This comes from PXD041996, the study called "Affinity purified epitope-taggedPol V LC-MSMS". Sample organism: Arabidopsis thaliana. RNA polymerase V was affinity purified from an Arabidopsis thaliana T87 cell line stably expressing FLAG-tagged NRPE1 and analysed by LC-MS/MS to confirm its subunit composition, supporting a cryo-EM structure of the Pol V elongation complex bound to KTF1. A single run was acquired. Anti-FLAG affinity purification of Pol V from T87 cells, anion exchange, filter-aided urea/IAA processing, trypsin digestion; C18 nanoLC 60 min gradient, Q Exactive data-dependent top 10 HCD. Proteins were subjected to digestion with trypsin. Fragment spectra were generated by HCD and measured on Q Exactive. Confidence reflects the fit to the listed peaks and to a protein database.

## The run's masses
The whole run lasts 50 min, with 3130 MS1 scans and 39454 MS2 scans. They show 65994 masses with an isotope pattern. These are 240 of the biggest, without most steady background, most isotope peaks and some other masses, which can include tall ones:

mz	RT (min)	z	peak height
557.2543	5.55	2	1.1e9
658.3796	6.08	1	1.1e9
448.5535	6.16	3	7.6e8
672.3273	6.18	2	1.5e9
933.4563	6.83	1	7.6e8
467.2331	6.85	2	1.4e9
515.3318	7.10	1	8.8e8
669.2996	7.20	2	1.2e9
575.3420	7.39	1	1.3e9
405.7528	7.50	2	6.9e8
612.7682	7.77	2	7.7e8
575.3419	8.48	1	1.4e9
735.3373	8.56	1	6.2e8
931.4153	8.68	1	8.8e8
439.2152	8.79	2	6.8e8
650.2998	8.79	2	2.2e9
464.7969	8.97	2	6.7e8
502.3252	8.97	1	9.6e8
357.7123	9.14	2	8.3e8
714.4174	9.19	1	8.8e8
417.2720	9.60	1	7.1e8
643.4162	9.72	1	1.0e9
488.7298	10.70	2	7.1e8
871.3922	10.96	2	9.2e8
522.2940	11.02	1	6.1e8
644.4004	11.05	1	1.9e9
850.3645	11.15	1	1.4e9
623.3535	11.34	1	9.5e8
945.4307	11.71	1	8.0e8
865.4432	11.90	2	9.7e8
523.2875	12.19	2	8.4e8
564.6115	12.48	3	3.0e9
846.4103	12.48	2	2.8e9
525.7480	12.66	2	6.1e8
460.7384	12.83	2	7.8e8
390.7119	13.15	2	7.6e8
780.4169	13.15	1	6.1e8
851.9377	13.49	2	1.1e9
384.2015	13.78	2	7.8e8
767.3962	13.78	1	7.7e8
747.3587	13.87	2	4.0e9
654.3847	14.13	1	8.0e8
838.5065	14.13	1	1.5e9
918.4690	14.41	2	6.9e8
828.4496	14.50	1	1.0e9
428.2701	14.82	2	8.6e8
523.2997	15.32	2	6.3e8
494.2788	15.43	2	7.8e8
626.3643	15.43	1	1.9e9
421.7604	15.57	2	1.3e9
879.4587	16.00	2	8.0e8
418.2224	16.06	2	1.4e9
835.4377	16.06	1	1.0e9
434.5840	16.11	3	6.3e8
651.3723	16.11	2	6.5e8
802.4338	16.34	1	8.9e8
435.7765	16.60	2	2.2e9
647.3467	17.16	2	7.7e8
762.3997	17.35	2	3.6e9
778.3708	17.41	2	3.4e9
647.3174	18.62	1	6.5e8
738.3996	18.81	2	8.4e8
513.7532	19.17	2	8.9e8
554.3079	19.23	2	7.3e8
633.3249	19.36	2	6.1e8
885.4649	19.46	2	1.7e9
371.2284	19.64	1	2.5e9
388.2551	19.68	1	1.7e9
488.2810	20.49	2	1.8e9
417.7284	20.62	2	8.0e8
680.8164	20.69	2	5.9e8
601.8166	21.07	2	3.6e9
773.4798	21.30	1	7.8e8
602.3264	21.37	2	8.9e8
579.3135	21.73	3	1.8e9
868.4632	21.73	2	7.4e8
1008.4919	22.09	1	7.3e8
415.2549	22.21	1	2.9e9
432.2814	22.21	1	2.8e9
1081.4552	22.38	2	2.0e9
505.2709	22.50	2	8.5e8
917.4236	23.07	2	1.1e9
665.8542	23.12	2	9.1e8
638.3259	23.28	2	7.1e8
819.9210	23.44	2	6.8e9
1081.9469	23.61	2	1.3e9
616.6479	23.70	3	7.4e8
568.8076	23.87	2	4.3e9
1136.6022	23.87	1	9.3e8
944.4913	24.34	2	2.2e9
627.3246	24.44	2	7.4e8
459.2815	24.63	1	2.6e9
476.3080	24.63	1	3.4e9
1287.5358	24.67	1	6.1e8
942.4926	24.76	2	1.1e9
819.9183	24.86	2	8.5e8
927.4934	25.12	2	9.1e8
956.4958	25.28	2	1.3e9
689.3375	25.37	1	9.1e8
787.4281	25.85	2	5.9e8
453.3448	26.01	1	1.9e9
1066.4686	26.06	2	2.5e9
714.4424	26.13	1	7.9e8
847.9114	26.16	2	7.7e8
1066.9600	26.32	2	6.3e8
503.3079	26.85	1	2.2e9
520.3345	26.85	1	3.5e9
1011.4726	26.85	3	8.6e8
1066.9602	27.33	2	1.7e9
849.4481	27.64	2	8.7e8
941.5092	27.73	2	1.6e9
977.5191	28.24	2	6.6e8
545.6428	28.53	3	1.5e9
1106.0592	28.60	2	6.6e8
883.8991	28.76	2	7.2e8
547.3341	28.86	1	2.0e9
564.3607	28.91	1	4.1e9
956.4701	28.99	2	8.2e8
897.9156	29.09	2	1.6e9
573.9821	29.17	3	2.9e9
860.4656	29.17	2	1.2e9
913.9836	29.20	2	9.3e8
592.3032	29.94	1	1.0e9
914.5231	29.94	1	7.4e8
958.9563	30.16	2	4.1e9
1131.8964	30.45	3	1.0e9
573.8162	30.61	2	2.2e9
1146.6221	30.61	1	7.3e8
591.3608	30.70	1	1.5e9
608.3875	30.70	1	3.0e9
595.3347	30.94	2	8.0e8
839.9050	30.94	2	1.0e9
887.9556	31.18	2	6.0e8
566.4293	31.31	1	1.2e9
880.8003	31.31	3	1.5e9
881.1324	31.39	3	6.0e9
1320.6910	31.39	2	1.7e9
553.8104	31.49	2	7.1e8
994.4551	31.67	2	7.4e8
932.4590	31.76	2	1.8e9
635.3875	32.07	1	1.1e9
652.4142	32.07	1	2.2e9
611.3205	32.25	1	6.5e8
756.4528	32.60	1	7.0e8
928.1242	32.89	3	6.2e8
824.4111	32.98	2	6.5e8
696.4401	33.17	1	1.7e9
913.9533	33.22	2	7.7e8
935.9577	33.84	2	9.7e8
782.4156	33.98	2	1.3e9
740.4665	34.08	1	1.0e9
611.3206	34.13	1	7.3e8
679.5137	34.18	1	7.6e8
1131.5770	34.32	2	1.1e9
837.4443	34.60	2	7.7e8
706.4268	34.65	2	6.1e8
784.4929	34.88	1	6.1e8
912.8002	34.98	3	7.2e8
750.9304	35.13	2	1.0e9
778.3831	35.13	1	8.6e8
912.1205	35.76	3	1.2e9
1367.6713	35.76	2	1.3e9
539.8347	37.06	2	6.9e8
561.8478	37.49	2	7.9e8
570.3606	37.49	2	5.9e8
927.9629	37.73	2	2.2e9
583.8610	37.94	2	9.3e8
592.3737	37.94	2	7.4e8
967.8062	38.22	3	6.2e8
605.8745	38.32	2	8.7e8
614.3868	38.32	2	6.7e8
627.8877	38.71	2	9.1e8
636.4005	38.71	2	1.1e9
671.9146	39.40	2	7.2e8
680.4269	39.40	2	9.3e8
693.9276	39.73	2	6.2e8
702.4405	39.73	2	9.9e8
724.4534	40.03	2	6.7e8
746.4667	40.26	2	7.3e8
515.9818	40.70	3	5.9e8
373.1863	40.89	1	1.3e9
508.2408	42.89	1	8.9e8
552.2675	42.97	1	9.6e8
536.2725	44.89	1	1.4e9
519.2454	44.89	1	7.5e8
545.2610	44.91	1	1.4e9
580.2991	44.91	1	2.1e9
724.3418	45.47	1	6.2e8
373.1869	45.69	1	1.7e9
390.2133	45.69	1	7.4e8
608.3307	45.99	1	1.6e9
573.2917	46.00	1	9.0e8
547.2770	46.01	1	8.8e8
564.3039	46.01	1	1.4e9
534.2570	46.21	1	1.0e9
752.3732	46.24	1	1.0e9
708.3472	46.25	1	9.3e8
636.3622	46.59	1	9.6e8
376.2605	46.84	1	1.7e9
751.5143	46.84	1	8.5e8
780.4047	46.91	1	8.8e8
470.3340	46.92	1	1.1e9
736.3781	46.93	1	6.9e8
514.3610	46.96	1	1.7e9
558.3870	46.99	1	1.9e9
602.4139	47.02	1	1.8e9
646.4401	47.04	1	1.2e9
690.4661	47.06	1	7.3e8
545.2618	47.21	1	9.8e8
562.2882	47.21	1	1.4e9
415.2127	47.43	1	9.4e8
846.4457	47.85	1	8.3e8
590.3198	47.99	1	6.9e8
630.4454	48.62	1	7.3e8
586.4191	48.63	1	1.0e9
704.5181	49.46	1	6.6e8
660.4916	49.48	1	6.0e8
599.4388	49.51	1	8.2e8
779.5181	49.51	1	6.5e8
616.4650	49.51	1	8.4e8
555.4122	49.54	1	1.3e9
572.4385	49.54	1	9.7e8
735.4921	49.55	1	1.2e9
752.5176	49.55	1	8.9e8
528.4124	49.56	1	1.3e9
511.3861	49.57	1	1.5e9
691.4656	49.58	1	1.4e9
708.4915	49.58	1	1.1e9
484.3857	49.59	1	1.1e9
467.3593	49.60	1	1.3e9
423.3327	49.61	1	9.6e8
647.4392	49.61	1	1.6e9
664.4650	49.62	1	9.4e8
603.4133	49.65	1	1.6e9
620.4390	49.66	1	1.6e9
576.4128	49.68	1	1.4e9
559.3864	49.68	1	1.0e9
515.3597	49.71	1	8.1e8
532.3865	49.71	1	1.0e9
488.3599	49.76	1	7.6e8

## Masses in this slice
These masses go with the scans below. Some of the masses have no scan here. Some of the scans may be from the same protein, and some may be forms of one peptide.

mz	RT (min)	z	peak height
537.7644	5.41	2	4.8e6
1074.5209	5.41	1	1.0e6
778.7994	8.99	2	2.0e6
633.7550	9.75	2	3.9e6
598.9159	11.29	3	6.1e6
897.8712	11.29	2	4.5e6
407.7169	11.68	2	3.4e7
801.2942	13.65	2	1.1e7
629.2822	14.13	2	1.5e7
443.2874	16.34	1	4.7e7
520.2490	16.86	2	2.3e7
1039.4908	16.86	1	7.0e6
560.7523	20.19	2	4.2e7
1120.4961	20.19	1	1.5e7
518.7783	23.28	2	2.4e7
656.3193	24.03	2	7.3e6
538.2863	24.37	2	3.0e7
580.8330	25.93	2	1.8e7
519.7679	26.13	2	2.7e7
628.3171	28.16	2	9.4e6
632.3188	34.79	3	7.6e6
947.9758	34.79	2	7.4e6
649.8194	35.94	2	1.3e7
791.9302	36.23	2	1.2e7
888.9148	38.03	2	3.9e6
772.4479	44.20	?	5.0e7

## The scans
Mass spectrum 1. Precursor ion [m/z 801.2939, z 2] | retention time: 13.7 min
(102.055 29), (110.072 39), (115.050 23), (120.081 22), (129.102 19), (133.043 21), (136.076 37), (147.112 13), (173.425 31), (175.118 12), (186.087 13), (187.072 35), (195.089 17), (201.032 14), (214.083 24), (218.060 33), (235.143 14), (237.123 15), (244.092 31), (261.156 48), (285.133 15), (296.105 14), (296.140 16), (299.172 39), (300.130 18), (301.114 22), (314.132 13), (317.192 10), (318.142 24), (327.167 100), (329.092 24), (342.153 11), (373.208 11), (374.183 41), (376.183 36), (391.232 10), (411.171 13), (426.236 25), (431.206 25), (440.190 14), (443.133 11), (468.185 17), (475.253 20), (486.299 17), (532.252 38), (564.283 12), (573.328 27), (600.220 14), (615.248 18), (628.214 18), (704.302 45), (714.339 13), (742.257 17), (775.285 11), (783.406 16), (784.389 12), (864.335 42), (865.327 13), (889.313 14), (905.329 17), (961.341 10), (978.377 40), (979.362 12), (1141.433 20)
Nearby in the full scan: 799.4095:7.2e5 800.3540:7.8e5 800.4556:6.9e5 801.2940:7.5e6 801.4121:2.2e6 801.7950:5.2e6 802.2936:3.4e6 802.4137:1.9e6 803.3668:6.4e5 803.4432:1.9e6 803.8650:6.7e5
Possible identities:
#1 GGEGC[+57.0215]YNC[+57.0215]GDTGHFA, 99%
Protein: Cold shock protein 1 (CSP1, O65639)
What each peak is:
y2: 237.123
y3: 374.183
y4: 431.206
y5: 532.252
y7: 704.302
y8: 864.335
y9: 978.377
y10: 1141.433
b2: 115.050
b3: 244.092
b4: 301.114
y9-NH3: 961.341
b5-H2O: 443.133
immonium E: 102.055
immonium H: 110.072
immonium F: 120.081
immonium C(cam): 133.043
immonium Y: 136.076

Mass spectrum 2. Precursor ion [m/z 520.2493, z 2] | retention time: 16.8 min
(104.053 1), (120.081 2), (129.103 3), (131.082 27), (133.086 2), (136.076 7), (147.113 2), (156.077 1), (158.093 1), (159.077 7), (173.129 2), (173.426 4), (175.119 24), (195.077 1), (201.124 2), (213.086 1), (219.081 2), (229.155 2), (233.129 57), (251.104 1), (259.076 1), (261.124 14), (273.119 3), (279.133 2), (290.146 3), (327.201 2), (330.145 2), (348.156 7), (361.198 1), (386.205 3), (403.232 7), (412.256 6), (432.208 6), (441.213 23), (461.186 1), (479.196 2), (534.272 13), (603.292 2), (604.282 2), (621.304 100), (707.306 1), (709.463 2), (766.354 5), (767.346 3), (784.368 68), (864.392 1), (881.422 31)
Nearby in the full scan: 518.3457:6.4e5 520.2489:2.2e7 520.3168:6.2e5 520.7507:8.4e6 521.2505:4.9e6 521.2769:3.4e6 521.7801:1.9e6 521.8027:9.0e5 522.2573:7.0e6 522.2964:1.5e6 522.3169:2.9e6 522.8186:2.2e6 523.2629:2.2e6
Possible identities:
#1 SAPYSMIDR, 99%
Protein: UDP-sulfoquinovose synthase, chloroplastic (SQD1, O48917)
What each peak is:
y1: 175.119
y2: 290.146
y3: 403.232
y4: 534.272
y5: 621.304
y6: 784.368
y7: 881.422
y7^2+: 441.213
b2: 159.077
y1-NH3: 158.093
y2-NH3: 273.119
y3-NH3: 386.205
y5-H2O: 603.292
y5-NH3: 604.282
y6-H2O: 766.354
y6-NH3: 767.346
y7-NH3: 864.392
y7-H2O^2+: 432.208
a2: 131.082
int(SM): 219.081
int(PY-CO): 233.129
int(YS): 251.104
int(PY): 261.124
int(PYS-H2O): 330.145
int(PYS): 348.156
int(PYSM): 479.196
int(PYSMID): 707.306
immonium M: 104.053
immonium Y: 136.076

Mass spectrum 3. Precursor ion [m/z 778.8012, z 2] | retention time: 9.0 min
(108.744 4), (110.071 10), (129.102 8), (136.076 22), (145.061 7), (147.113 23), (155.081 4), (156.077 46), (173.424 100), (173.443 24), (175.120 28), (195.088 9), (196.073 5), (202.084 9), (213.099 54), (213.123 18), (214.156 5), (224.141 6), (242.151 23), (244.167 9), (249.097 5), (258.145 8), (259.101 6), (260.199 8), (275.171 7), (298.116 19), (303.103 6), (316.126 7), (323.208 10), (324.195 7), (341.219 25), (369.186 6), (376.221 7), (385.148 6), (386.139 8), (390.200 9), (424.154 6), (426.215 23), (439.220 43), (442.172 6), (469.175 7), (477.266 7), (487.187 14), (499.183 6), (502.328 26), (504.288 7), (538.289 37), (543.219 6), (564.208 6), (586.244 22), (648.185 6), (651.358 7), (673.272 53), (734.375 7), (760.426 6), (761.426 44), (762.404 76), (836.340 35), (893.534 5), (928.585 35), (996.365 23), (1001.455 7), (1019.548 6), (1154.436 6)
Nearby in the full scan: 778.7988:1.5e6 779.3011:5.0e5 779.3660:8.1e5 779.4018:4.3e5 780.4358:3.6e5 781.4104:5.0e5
Possible identities:
#1 SGGGGSGTC[+57.0215]YSC[+57.0215]GGVGH, 99%
Protein: Cold shock protein 1 (CSP1, O65639)
What each peak is:
y1: 156.077
y2: 213.099
y4: 369.186
y5: 426.215
y6: 586.244
y7: 673.272
y8: 836.340
y9: 996.365
y11: 1154.436
b2: 145.061
b3: 202.084
b4: 259.101
b5: 316.126
y2-H2O: 195.088
b5-H2O: 298.116
b6-H2O: 385.148
b7-H2O: 442.172
b8-H2O: 543.219
immonium H: 110.071
immonium Y: 136.076

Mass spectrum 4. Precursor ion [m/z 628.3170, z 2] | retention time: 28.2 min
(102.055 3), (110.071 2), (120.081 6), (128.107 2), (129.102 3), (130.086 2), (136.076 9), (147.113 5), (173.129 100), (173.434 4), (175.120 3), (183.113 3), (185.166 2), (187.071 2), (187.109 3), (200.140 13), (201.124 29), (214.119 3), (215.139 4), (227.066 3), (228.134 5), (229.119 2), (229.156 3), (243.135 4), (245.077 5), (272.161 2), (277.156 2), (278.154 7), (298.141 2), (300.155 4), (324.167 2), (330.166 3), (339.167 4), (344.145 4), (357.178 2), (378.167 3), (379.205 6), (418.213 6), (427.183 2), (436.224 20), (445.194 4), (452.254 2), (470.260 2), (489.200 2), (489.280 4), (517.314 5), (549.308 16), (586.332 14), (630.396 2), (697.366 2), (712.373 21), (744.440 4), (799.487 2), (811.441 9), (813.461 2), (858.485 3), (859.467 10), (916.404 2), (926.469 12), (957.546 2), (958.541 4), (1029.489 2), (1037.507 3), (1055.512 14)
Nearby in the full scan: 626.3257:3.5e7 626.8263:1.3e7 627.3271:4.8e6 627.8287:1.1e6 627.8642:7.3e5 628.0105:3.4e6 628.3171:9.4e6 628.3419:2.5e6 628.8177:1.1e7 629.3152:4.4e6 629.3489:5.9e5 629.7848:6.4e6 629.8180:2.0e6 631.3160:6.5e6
Possible identities:
#1 SLEDVYLGTMK, 99%
Protein: Chaperone protein dnaJ 3 (ATJ3, Q94AW8)
What each peak is:
y1: 147.113
y2: 278.154
y3: 379.205
y4: 436.224
y5: 549.308
y6: 712.373
y7: 811.441
y8: 926.469
y9: 1055.512
b2: 201.124
b3: 330.166
b4: 445.194
y1-H2O: 129.102
y1-NH3: 130.086
y4-H2O: 418.213
y9-H2O: 1037.507
b2-H2O: 183.113
b4-H2O: 427.183
a2: 173.129
int(LE-CO): 215.139
int(ED-H2O): 227.066
int(LE): 243.135
int(ED): 245.077
int(LGT): 272.161
int(YL): 277.156
int(EDV): 344.145
int(DVY): 378.167
immonium E: 102.055
immonium Y: 136.076

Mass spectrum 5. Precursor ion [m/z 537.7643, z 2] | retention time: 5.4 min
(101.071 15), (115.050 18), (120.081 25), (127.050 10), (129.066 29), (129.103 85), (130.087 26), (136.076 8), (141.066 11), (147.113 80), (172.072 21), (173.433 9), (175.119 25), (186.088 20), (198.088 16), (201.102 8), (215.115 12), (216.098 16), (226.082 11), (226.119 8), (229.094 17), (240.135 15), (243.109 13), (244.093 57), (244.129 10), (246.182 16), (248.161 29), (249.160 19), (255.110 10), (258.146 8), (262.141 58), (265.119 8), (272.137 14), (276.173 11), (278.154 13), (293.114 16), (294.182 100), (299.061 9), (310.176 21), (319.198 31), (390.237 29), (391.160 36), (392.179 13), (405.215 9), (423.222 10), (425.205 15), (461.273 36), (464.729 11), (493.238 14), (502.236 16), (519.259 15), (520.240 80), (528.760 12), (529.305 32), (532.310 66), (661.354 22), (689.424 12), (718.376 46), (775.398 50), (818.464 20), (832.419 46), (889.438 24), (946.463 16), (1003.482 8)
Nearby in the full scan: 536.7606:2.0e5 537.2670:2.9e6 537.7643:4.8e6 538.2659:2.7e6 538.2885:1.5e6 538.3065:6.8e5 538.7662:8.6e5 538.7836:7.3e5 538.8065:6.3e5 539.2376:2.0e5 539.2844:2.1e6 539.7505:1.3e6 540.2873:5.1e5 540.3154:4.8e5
Possible identities:
#1 AGNGDQRGATK, 90%
Protein: Cold shock protein 1 (CSP1, O65639)
What each peak is:
y1: 147.113
y2: 248.161
y3: 319.198
y5: 532.310
y7: 775.398
y8: 832.419
y9: 946.463
y10: 1003.482
b2: 129.066
b3: 243.109
y1-H2O: 129.103
y1-NH3: 130.087
y5-NH3^2+: 258.146
y9-H2O^2+: 464.729
y10-H2O^2+: 493.238
b3-NH3: 226.082
a2: 101.071
a3: 215.115
precursor-H2O^2+: 528.760
int(GNG): 229.094

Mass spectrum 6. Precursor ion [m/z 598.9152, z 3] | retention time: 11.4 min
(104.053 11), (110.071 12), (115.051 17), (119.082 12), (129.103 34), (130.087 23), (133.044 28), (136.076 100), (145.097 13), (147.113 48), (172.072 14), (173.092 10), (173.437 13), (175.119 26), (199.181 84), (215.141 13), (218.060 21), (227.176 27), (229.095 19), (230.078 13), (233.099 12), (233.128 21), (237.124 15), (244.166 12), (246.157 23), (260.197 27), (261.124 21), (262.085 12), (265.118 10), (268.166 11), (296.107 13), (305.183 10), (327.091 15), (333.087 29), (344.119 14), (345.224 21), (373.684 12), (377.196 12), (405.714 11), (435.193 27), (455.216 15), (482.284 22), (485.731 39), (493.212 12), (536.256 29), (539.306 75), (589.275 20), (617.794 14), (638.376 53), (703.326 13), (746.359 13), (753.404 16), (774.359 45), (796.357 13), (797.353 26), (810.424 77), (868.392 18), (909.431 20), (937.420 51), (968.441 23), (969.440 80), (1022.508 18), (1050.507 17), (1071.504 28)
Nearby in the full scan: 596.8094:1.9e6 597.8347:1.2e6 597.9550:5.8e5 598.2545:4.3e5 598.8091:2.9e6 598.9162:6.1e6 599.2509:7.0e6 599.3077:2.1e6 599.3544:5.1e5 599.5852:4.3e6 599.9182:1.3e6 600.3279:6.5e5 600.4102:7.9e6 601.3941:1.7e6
Possible identities:
#1 GGNDGC[+57.0215]YTC[+57.0215]GDVGHVAR, 99%
Protein: Cold shock protein 1 (CSP1, O65639)
What each peak is:
y1: 175.119
y2: 246.157
y3: 345.224
y4: 482.284
y5: 539.306
y6: 638.376
y7: 753.404
y8: 810.424
y8^2+: 405.714
y9^2+: 485.731
y10: 1071.504
y10^2+: 536.256
y11^2+: 617.794
b2: 115.051
b3: 229.095
b4: 344.119
b4-NH3: 327.091
int(GN): 172.072
int(GC[+57.0215]): 218.060
int(ND): 230.078
int(YT-CO): 237.124
int(TC[+57.0215]): 262.085
int(YT): 265.118
int(DGC[+57.0215]): 333.087
immonium H: 110.071
immonium C(cam): 133.044
immonium Y: 136.076

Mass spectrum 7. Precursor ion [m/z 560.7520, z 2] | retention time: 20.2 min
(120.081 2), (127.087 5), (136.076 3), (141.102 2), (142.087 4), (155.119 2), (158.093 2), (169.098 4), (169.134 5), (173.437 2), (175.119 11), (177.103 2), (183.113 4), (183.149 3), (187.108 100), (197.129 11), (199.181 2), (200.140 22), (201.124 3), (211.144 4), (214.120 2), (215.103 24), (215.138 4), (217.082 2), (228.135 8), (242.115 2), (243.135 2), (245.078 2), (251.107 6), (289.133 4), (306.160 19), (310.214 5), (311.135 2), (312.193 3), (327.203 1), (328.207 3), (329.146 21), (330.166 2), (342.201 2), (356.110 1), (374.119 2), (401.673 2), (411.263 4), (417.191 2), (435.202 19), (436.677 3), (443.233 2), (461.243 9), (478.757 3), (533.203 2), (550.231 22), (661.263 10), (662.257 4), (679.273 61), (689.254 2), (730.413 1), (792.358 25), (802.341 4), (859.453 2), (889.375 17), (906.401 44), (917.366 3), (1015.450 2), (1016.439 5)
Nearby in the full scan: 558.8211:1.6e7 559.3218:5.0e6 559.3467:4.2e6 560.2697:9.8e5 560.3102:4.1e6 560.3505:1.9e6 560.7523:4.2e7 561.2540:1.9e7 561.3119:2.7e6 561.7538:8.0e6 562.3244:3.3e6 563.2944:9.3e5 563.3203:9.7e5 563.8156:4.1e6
Possible identities:
#1 DVNIEDEMR, 99%
Protein: Chaperone protein dnaJ 3 (ATJ3, Q94AW8)
What each peak is:
y1: 175.119
y2: 306.160
y3: 435.202
y4: 550.231
y5: 679.273
y6: 792.358
y7: 906.401
b2: 215.103
b3: 329.146
y1-NH3: 158.093
y2-NH3: 289.133
y3-H2O: 417.191
y4-NH3: 533.203
y5-H2O: 661.263
y7-NH3: 889.375
b3-H2O: 311.135
a2: 187.108
int(NI-CO): 200.140
int(VN): 214.120
int(IE-CO): 215.138
int(ED-CO): 217.082
int(NI): 228.135
int(IE): 243.135
int(ED): 245.078
int(VNI): 327.203
int(EDE-H2O): 356.110
int(EDE): 374.119

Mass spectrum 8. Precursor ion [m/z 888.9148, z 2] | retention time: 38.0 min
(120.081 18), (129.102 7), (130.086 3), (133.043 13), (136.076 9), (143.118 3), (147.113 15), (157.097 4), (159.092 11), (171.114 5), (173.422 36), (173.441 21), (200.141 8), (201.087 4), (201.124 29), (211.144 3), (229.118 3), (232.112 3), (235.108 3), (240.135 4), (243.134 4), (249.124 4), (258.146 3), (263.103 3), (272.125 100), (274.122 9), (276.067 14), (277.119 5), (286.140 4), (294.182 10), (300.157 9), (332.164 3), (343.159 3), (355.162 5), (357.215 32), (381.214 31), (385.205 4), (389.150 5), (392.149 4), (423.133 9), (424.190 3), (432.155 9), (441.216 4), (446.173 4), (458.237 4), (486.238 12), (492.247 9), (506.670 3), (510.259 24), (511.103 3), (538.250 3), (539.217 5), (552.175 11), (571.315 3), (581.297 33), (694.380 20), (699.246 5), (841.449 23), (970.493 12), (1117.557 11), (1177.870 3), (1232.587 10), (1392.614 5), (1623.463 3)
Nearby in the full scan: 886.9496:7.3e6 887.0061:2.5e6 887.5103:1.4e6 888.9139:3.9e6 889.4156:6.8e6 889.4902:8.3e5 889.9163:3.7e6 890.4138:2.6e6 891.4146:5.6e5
Possible identities:
#1 VGDIC[+57.0215]DFEFLAESFK, 99%
Protein: UDP-sulfoquinovose synthase, chloroplastic (SQD1, O48917)
What each peak is:
y1: 147.113
y2: 294.182
y3: 381.214
y4: 510.259
y5: 581.297
y6: 694.380
y7: 841.449
y8: 970.493
y9: 1117.557
y10: 1232.587
y11: 1392.614
b2: 157.097
b3: 272.125
b4: 385.205
y1-NH3: 130.086
y4-H2O: 492.247
a2: 129.102
a4: 357.215
int(AE): 201.087
int(DI-CO): 201.124
int(DI): 229.118
int(SF): 235.108
int(FE-CO): 249.124
int(DF): 263.103
int(IC[+57.0215]): 274.122
int(C[+57.0215]D): 276.067
int(FE): 277.119
int(GDI): 286.140
int(DIC[+57.0215]): 389.150
int(DFE): 392.149
int(C[+57.0215]DF): 423.133
int(FEF): 424.190
int(GDIC[+57.0215]): 446.173
int(DFEF): 539.217
int(C[+57.0215]DFE): 552.175
immonium F: 120.081
immonium C(cam): 133.043

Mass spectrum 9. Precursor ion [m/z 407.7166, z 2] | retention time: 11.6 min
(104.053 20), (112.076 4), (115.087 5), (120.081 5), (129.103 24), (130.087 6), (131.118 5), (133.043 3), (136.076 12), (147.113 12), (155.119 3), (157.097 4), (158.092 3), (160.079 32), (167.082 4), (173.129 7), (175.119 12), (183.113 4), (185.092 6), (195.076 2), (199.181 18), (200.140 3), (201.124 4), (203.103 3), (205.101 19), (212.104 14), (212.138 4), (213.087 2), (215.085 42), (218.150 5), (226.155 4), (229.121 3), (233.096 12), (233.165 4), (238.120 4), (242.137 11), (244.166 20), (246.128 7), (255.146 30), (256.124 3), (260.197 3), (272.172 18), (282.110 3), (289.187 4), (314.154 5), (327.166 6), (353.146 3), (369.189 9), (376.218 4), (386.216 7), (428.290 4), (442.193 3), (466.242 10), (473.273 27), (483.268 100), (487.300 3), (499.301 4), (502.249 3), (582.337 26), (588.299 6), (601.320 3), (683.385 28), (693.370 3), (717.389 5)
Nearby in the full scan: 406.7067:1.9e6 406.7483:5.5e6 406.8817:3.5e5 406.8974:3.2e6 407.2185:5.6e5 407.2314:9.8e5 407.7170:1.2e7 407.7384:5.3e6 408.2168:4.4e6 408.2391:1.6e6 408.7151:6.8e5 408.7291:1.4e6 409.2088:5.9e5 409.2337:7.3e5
Possible identities:
#1 MTVPNPR, 99%
Protein: UDP-sulfoquinovose synthase, chloroplastic (SQD1, O48917)
What each peak is:
y1: 175.119
y2: 272.172
y3: 386.216
y4: 483.268
y4^2+: 242.137
y5: 582.337
y6: 683.385
b2: 233.096
y1-NH3: 158.092
y2-NH3: 255.146
y3-NH3: 369.189
y4-NH3: 466.242
b2-H2O: 215.085
b3-H2O: 314.154
a2: 205.101
int(TV-CO): 173.129
int(TV-H2O): 183.113
int(TV): 201.124
int(PN): 212.104
immonium M: 104.053

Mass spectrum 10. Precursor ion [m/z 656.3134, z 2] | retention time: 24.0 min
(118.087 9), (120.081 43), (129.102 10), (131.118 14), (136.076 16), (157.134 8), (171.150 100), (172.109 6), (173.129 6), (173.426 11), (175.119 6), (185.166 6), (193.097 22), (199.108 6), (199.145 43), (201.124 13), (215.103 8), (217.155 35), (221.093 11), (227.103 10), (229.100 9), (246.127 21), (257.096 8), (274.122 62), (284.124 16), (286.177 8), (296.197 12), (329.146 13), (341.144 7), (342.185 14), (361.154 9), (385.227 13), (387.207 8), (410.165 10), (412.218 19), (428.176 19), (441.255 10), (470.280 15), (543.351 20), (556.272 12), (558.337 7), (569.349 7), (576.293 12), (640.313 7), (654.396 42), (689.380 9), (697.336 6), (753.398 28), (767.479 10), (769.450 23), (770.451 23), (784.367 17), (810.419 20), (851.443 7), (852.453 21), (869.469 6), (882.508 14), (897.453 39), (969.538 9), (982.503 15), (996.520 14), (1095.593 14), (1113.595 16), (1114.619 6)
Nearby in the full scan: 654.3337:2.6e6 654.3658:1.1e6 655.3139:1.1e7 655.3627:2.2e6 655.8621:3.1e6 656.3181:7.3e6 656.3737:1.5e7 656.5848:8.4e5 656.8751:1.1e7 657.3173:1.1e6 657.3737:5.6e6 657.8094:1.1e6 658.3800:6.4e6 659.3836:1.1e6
Possible identities:
#1 QAMEYLLQC[+57.0215]R, 70%
Protein: tRNA dimethylallyltransferase 9 (IPT9, Q9C5J6), if the peptide is right
What each peak is:
y1: 175.119
y4: 576.293
y5: 689.380
y6: 852.453
a2: 172.109
immonium Y: 136.076

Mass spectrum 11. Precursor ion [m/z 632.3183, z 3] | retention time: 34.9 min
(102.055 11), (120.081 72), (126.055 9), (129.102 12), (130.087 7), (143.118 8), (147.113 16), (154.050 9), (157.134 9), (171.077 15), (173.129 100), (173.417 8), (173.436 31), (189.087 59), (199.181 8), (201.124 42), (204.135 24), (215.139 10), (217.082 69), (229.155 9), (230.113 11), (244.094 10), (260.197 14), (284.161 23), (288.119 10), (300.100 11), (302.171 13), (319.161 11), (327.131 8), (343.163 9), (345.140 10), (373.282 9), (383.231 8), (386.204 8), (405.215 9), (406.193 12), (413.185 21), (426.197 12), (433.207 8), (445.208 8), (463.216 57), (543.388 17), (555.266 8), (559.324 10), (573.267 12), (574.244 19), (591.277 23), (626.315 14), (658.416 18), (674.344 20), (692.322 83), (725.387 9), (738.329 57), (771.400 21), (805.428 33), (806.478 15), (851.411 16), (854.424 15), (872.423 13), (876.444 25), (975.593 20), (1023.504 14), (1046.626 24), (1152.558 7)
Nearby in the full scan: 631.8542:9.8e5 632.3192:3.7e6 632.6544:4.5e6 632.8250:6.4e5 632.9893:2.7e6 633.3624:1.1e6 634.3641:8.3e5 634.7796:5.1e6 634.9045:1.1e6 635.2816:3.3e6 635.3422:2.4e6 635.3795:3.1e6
Possible identities:
#1 SLTVGDAVEFAITQGSDGK, 99%
Protein: Cold shock protein 1 (CSP1, O65639)
What each peak is:
y1: 147.113
y2: 204.135
y3: 319.161
y4: 406.193
y5: 463.216
y6: 591.277
y7: 692.322
y9: 876.444
y10: 1023.504
y11: 1152.558
y12^2+: 626.315
b2: 201.124
b3: 302.171
y1-H2O: 129.102
y1-NH3: 130.087
y5-H2O: 445.208
y6-H2O: 573.267
y6-NH3: 574.244
b3-H2O: 284.161
b4-H2O: 383.231
b8-H2O: 725.387
b9-H2O: 854.424
a2: 173.129
int(LT): 215.139
int(TQ): 230.113
int(GDA): 244.094
int(VGDA): 343.163
immonium E: 102.055
immonium F: 120.081

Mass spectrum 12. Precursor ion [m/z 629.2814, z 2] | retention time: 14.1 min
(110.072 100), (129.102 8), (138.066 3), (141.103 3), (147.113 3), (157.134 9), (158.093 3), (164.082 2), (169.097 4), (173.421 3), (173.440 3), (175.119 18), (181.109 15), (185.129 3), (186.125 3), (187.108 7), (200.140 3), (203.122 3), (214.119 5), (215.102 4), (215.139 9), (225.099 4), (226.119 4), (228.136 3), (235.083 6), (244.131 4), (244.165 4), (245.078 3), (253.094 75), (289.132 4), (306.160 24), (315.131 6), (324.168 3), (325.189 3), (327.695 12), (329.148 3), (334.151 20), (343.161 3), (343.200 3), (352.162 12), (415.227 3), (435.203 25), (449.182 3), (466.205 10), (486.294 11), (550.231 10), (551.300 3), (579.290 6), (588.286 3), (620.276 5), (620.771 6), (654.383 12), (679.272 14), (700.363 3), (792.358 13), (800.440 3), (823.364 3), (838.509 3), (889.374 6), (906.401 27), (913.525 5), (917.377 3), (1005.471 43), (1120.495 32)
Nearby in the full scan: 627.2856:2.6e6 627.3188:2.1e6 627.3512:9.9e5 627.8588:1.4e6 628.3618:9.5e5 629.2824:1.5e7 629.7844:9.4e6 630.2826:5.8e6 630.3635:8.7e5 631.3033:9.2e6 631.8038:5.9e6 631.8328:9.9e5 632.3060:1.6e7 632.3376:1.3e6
Against scan 7, this peptide measures about 137.06 Da heavier. The peaks in common include scan 7's y1, y2, y3, y4, y5, y6 and y7. Moved by the same mass: scan 7's b2 to 352.162 (b3 here), b3 to 466.205 (b4 here).
Possible identities:
#1 HDVNIEDEMR, 99%
Protein: Chaperone protein dnaJ 3 (ATJ3, Q94AW8)
What each peak is:
y1: 175.119
y2: 306.160
y3: 435.203
y4: 550.231
y5: 679.272
y6: 792.358
y7: 906.401
y8: 1005.471
y9: 1120.495
b2: 253.094
b3: 352.162
b4: 466.205
b5: 579.290
b7: 823.364
y1-NH3: 158.093
y2-NH3: 289.132
y7-NH3: 889.374
b2-H2O: 235.083
b3-H2O: 334.151
b4-NH3: 449.182
a2: 225.099
a3: 324.168
precursor-H2O^2+: 620.276
precursor-NH3^2+: 620.771
int(VN-CO): 186.125
int(DV-CO): 187.108
int(NI-CO): 200.140
int(VN): 214.119
int(DV): 215.102
int(NI): 228.136
int(ED): 245.078
int(DVN): 329.148
immonium H: 110.072

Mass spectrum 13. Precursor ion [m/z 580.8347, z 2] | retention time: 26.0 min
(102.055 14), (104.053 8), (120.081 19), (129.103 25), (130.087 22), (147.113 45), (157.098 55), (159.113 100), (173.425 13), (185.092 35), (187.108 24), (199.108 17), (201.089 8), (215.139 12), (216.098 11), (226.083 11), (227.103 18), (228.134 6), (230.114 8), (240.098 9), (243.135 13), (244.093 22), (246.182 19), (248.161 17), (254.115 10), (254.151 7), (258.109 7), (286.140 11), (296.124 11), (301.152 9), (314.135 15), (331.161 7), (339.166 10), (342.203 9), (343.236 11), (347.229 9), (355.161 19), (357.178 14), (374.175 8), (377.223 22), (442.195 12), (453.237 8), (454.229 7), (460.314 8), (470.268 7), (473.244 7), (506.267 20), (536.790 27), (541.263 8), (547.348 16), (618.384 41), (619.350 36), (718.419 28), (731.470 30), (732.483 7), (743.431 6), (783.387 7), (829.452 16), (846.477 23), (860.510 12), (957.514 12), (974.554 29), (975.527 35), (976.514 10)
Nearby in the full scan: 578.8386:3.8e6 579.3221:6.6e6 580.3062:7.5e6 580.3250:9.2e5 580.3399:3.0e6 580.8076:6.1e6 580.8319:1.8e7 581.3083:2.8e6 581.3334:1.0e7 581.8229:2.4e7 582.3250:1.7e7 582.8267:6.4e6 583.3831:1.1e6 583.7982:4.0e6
Possible identities:
#1 SVNELASLVTK, 90%
Protein: UDP-sulfoquinovose synthase, chloroplastic (SQD1, O48917)
What each peak is:
y1: 147.113
y2: 248.161
y3: 347.229
y4: 460.314
y5: 547.348
y6: 618.384
y7: 731.470
y8: 860.510
y9: 974.554
b2: 187.108
b3: 301.152
y1-H2O: 129.103
y1-NH3: 130.087
a2: 159.113
int(NEL-H2O): 339.166
int(NEL): 357.178
immonium E: 102.055

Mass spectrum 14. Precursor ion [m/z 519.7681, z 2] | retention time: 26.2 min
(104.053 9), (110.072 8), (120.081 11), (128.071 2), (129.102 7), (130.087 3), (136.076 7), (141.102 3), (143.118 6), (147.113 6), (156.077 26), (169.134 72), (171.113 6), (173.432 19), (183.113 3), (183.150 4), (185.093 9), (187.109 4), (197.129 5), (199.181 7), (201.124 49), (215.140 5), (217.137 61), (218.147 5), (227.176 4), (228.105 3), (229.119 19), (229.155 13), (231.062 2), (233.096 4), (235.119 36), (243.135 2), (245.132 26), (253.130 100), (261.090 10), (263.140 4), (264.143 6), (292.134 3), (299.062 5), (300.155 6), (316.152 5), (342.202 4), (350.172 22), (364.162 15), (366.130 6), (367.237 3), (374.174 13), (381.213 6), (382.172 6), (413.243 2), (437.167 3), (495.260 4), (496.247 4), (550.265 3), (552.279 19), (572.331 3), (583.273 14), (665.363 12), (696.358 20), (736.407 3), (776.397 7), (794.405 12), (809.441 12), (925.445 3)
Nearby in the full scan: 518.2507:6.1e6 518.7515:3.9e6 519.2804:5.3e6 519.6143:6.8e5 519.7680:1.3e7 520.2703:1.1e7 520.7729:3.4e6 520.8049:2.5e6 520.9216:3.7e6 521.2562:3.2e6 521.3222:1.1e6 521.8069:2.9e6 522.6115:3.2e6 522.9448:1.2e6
Possible identities:
#1 LMELGLEPH, 99%
Protein: UDP-sulfoquinovose synthase, chloroplastic (SQD1, O48917)
What each peak is:
y1: 156.077
y2: 253.130
y3: 382.172
y4: 495.260
y5: 552.279
y6: 665.363
y7: 794.405
y8: 925.445
b2: 245.132
b3: 374.174
y2-H2O: 235.119
y3-H2O: 364.162
y7-H2O: 776.397
a2: 217.137
int(LG-CO): 143.118
int(LG): 171.113
int(EL-CO): 215.140
int(ME-CO): 233.096
int(EL): 243.135
int(ME): 261.090
int(ELG): 300.155
int(ELGL): 413.243
immonium M: 104.053
immonium H: 110.072

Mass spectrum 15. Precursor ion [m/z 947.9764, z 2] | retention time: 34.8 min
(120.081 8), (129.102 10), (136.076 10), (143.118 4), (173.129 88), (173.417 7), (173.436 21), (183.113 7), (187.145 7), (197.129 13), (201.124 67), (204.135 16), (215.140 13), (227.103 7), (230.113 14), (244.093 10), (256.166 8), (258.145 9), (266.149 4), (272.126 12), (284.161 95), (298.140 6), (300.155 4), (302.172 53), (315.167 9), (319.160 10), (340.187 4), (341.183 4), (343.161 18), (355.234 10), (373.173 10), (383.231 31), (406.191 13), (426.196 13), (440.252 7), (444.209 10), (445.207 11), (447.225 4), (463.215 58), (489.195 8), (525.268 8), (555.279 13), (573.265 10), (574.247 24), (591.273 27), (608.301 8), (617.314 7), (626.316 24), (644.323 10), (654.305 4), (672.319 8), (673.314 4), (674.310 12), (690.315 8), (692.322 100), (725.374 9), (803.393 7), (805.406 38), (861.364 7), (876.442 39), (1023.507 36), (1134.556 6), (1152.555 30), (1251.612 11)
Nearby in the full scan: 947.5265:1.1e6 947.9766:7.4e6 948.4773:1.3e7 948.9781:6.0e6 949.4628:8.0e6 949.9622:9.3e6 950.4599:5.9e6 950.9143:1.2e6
Same neutral mass as scan 11, in a different charge state and at about the same time. Recurring here: that scan's y4, y5, y6, y7, y9, y10, y11 and y12^2+.
Possible identities:
#1 SLTVGDAVEFAITQGSDGK, 99%
Protein: Cold shock protein 1 (CSP1, O65639)
What each peak is:
y2: 204.135
y3: 319.160
y4: 406.191
y5: 463.215
y6: 591.273
y7: 692.322
y8: 805.406
y9: 876.442
y10: 1023.507
y11: 1152.555
y12: 1251.612
y12^2+: 626.316
b2: 201.124
b3: 302.172
b7: 644.323
y1-H2O: 129.102
y5-H2O: 445.207
y6-H2O: 573.265
y6-NH3: 574.247
y7-H2O: 674.310
y11-H2O: 1134.556
y12-H2O^2+: 617.314
b2-H2O: 183.113
b3-H2O: 284.161
b4-H2O: 383.231
b5-H2O: 440.252
b6-H2O: 555.279
b8-H2O: 725.374
a2: 173.129
int(LT-CO): 187.145
int(LT-H2O): 197.129
int(LT): 215.140
int(TQ): 230.113
int(GDA): 244.093
int(TVG): 258.145
int(VGD): 272.126
int(AVE): 300.155
int(VGDA): 343.161
int(TVGD): 373.173
int(AVEF): 447.225
immonium F: 120.081

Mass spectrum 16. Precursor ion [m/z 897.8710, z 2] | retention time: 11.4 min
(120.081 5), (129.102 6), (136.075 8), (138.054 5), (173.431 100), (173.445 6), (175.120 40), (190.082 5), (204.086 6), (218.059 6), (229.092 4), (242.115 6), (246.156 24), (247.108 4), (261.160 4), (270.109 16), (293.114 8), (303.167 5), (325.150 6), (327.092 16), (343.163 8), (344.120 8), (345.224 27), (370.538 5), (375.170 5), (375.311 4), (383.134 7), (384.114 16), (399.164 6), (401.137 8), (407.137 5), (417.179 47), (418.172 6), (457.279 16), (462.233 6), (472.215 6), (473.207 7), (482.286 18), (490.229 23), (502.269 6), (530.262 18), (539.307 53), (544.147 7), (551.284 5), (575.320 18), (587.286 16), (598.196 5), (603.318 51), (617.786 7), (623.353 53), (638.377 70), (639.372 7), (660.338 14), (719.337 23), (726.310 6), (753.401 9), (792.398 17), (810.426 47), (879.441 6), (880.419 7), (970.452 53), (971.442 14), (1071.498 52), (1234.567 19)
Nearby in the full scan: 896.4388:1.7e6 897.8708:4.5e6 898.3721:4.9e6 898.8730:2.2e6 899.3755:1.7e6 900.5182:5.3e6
Same neutral mass as scan 6, in a different charge state and at about the same time. The peaks in common include that scan's y3, y4, y5, y6, y7, y8, y10 and y11^2+.
Possible identities:
#1 GGNDGC[+57.0215]YTC[+57.0215]GDVGHVAR, 99%
Protein: Cold shock protein 1 (CSP1, O65639)
What each peak is:
y1: 175.120
y2: 246.156
y3: 345.224
y4: 482.286
y5: 539.307
y6: 638.377
y7: 753.401
y8: 810.426
y9: 970.452
y10: 1071.498
y11: 1234.567
y11^2+: 617.786
y13^2+: 726.310
b3: 229.092
b4: 344.120
b5: 401.137
y8-H2O: 792.398
b4-NH3: 327.092
b5-H2O: 383.134
b5-NH3: 384.114
b6-NH3: 544.147
int(GC[+57.0215]): 218.059
immonium Y: 136.075

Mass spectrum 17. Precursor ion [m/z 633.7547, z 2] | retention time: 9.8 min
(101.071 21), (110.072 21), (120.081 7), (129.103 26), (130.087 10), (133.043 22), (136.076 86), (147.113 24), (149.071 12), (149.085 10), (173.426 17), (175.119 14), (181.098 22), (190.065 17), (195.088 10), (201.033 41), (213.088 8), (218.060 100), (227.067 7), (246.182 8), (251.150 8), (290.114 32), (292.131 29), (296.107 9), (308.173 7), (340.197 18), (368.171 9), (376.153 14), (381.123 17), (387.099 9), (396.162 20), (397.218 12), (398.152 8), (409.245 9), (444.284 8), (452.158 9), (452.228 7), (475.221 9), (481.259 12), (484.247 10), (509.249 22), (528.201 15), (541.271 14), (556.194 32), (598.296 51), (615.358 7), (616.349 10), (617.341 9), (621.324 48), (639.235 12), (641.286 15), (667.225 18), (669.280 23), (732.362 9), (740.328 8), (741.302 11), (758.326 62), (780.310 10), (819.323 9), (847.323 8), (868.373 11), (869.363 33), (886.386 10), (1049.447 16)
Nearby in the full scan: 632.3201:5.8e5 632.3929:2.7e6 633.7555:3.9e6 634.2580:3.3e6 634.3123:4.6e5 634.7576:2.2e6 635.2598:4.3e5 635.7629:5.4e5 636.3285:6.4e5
Possible identities:
#1 GC[+57.0215]YQC[+57.0215]GGSGHLA, 99%
Protein: Cold shock protein 1 (CSP1, O65639)
What each peak is:
y3: 340.197
y4: 397.218
y5: 484.247
y6: 541.271
y7: 598.296
y8: 758.326
y9: 886.386
y10: 1049.447
b2: 218.060
b3: 381.123
y9-H2O: 868.373
y9-NH3: 869.363
a2: 190.065
int(GH): 195.088
int(HL): 251.150
int(YQ): 292.131
int(GHL): 308.173
int(C[+57.0215]YQ): 452.158
immonium Q: 101.071
immonium H: 110.072
immonium C(cam): 133.043
immonium Y: 136.076

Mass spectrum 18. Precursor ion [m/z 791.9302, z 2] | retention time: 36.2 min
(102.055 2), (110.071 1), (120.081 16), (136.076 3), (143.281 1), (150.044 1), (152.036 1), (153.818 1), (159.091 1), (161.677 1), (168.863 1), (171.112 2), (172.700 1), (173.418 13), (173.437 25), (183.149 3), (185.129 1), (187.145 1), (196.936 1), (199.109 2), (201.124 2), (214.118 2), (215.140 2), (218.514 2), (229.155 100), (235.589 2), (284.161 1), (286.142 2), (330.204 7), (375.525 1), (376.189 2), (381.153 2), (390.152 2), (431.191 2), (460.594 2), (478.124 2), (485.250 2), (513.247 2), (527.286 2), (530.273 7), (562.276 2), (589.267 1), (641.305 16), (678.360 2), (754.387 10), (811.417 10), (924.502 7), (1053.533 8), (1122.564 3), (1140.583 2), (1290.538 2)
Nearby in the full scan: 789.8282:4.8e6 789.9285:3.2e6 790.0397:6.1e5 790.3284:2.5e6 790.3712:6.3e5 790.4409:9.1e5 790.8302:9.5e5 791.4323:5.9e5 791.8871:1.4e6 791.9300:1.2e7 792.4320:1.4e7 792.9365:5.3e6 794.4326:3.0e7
Possible identities:
#1 LFDHQLGLESLTPI, 99%
Protein: UDP-sulfoquinovose synthase, chloroplastic (SQD1, O48917)
What each peak is:
y2: 229.155
y3: 330.204
b3: 376.189
b4: 513.247
b5: 641.305
b6: 754.387
b7: 811.417
b8: 924.502
b9: 1053.533
b10: 1140.583
b10-H2O: 1122.564
b10-NH3^2+: 562.276
a4: 485.250
int(LG): 171.112
int(LT-CO): 187.145
int(TP): 199.109
int(SL): 201.124
int(LT): 215.140
int(DHQ): 381.153
immonium E: 102.055
immonium H: 110.071
immonium F: 120.081

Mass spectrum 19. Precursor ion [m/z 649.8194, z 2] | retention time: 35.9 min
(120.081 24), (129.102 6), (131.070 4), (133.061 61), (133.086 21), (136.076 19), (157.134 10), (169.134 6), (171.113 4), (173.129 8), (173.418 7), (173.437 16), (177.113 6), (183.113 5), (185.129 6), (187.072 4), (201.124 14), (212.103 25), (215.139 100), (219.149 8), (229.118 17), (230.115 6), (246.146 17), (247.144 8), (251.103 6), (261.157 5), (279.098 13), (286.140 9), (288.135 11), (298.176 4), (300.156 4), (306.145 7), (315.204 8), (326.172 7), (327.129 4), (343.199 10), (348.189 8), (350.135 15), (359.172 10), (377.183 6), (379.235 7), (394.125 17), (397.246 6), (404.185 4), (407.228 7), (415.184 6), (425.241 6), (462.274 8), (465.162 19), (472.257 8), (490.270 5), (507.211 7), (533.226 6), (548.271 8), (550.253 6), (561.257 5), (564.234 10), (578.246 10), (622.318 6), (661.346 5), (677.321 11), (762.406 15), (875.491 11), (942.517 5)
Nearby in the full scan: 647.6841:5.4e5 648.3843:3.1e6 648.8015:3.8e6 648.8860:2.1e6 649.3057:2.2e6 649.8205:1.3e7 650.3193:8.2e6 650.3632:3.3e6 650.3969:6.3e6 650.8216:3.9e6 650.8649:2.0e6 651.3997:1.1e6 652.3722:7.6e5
Possible identities:
#1 LDYDAVFGTALN, 99%
Protein: UDP-sulfoquinovose synthase, chloroplastic (SQD1, O48917)
What each peak is:
y1: 133.061
y2: 246.146
y6: 622.318
b2: 229.118
b4: 507.211
b5: 578.246
b6: 677.321
y3-NH3: 300.156
a2: 201.124
a5: 550.253
int(GTA-H2O): 212.103
int(GTA): 230.115
int(DAV): 286.140
int(FGT-H2O): 288.135
int(FGT): 306.145
int(GTAL): 343.199
int(YDA): 350.135
int(FGTA): 377.183
int(DYD): 394.125
int(DYDA): 465.162
immonium F: 120.081
immonium Y: 136.076

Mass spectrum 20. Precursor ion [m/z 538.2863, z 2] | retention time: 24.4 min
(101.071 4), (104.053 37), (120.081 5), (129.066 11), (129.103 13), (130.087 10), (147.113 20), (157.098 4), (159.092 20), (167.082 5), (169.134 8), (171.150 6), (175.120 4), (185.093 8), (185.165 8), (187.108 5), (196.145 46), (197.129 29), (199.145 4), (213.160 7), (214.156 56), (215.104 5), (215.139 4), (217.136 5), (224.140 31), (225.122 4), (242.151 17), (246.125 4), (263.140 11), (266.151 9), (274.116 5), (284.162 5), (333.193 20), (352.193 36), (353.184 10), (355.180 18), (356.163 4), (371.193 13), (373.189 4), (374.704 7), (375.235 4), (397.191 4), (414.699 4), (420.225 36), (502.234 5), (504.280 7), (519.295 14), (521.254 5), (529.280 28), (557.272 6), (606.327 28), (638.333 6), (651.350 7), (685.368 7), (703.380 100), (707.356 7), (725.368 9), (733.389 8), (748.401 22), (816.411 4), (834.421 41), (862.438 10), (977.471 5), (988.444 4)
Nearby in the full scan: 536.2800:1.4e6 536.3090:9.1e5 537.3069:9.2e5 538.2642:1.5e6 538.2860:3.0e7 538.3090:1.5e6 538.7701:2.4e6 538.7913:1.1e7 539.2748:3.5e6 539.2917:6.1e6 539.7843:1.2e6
Possible identities:
#1 QIMPSVSWK, 99%
Protein: UDP-sulfoquinovose synthase, chloroplastic (SQD1, O48917)
What each peak is:
y1: 147.113
y2: 333.193
y3: 420.225
y4: 519.295
y5: 606.327
y6: 703.380
y6^2+: 352.193
y7: 834.421
b2: 242.151
b3: 373.189
b5: 557.272
y1-H2O: 129.103
y1-NH3: 130.087
y6-H2O: 685.368
y7-H2O: 816.411
b2-H2O: 224.140
b2-NH3: 225.122
b3-H2O: 355.180
b3-NH3: 356.163
b6-H2O: 638.333
b7-H2O: 725.368
a1: 101.071
a2: 214.156
precursor-H2O^2+: 529.280
int(PS-CO): 157.098
int(PS-H2O): 167.082
int(PS): 185.093
int(SV): 187.108
int(PSV-H2O): 266.151
int(PSV): 284.162
int(PSVS): 371.193
immonium M: 104.053
immonium W: 159.092

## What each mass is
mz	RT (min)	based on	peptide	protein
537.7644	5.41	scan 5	AGNGDQRGATK	CSP1
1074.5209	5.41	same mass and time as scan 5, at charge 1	AGNGDQRGATK	CSP1
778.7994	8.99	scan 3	SGGGGSGTC[+57.0215]YSC[+57.0215]GGVGH	CSP1
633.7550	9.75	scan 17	GC[+57.0215]YQC[+57.0215]GGSGHLA	CSP1
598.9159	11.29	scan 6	GGNDGC[+57.0215]YTC[+57.0215]GDVGHVAR	CSP1
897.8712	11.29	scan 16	GGNDGC[+57.0215]YTC[+57.0215]GDVGHVAR	CSP1
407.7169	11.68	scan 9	MTVPNPR	SQD1
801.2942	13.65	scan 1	GGEGC[+57.0215]YNC[+57.0215]GDTGHFA	CSP1
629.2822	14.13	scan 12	HDVNIEDEMR	ATJ3
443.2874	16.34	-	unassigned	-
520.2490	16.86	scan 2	SAPYSMIDR	SQD1
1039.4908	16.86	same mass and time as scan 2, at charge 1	SAPYSMIDR	SQD1
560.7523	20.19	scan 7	DVNIEDEMR	ATJ3
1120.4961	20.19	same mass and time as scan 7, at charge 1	DVNIEDEMR	ATJ3
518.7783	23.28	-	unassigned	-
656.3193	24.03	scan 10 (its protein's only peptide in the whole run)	QAMEYLLQC[+57.0215]R (uncertain)	IPT9, if the peptide is right (rests on one peptide)
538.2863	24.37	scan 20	QIMPSVSWK	SQD1
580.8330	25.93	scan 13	SVNELASLVTK	SQD1
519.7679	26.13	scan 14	LMELGLEPH	SQD1
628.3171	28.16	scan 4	SLEDVYLGTMK	ATJ3
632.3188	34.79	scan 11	SLTVGDAVEFAITQGSDGK	CSP1
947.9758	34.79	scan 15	SLTVGDAVEFAITQGSDGK	CSP1
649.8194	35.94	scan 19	LDYDAVFGTALN	SQD1
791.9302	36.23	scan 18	LFDHQLGLESLTPI	SQD1
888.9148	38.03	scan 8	VGDIC[+57.0215]DFEFLAESFK	SQD1
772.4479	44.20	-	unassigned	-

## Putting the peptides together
- Scans 1, 3, 5, 6, 11, 15, 16 and 17: 6 peptides of Cold shock protein 1 (CSP1, O65639). These scans cover residues 50-68, 130-144, 150-177, 224-240 and 254-265 of its 299 residues.
- Scans 2, 8, 9, 13, 14, 18, 19 and 20: 8 peptides of UDP-sulfoquinovose synthase, chloroplastic (SQD1, O48917). These scans cover residues 121-134, 156-170, 185-193, 313-324, 382-392, 404-410, 425-433 and 458-466 of its 477 residues.
- Scans 4, 7 and 12: 3 peptides of Chaperone protein dnaJ 3 (ATJ3, Q94AW8). These scans cover residues 128-138 and 380-389 of its 420 residues.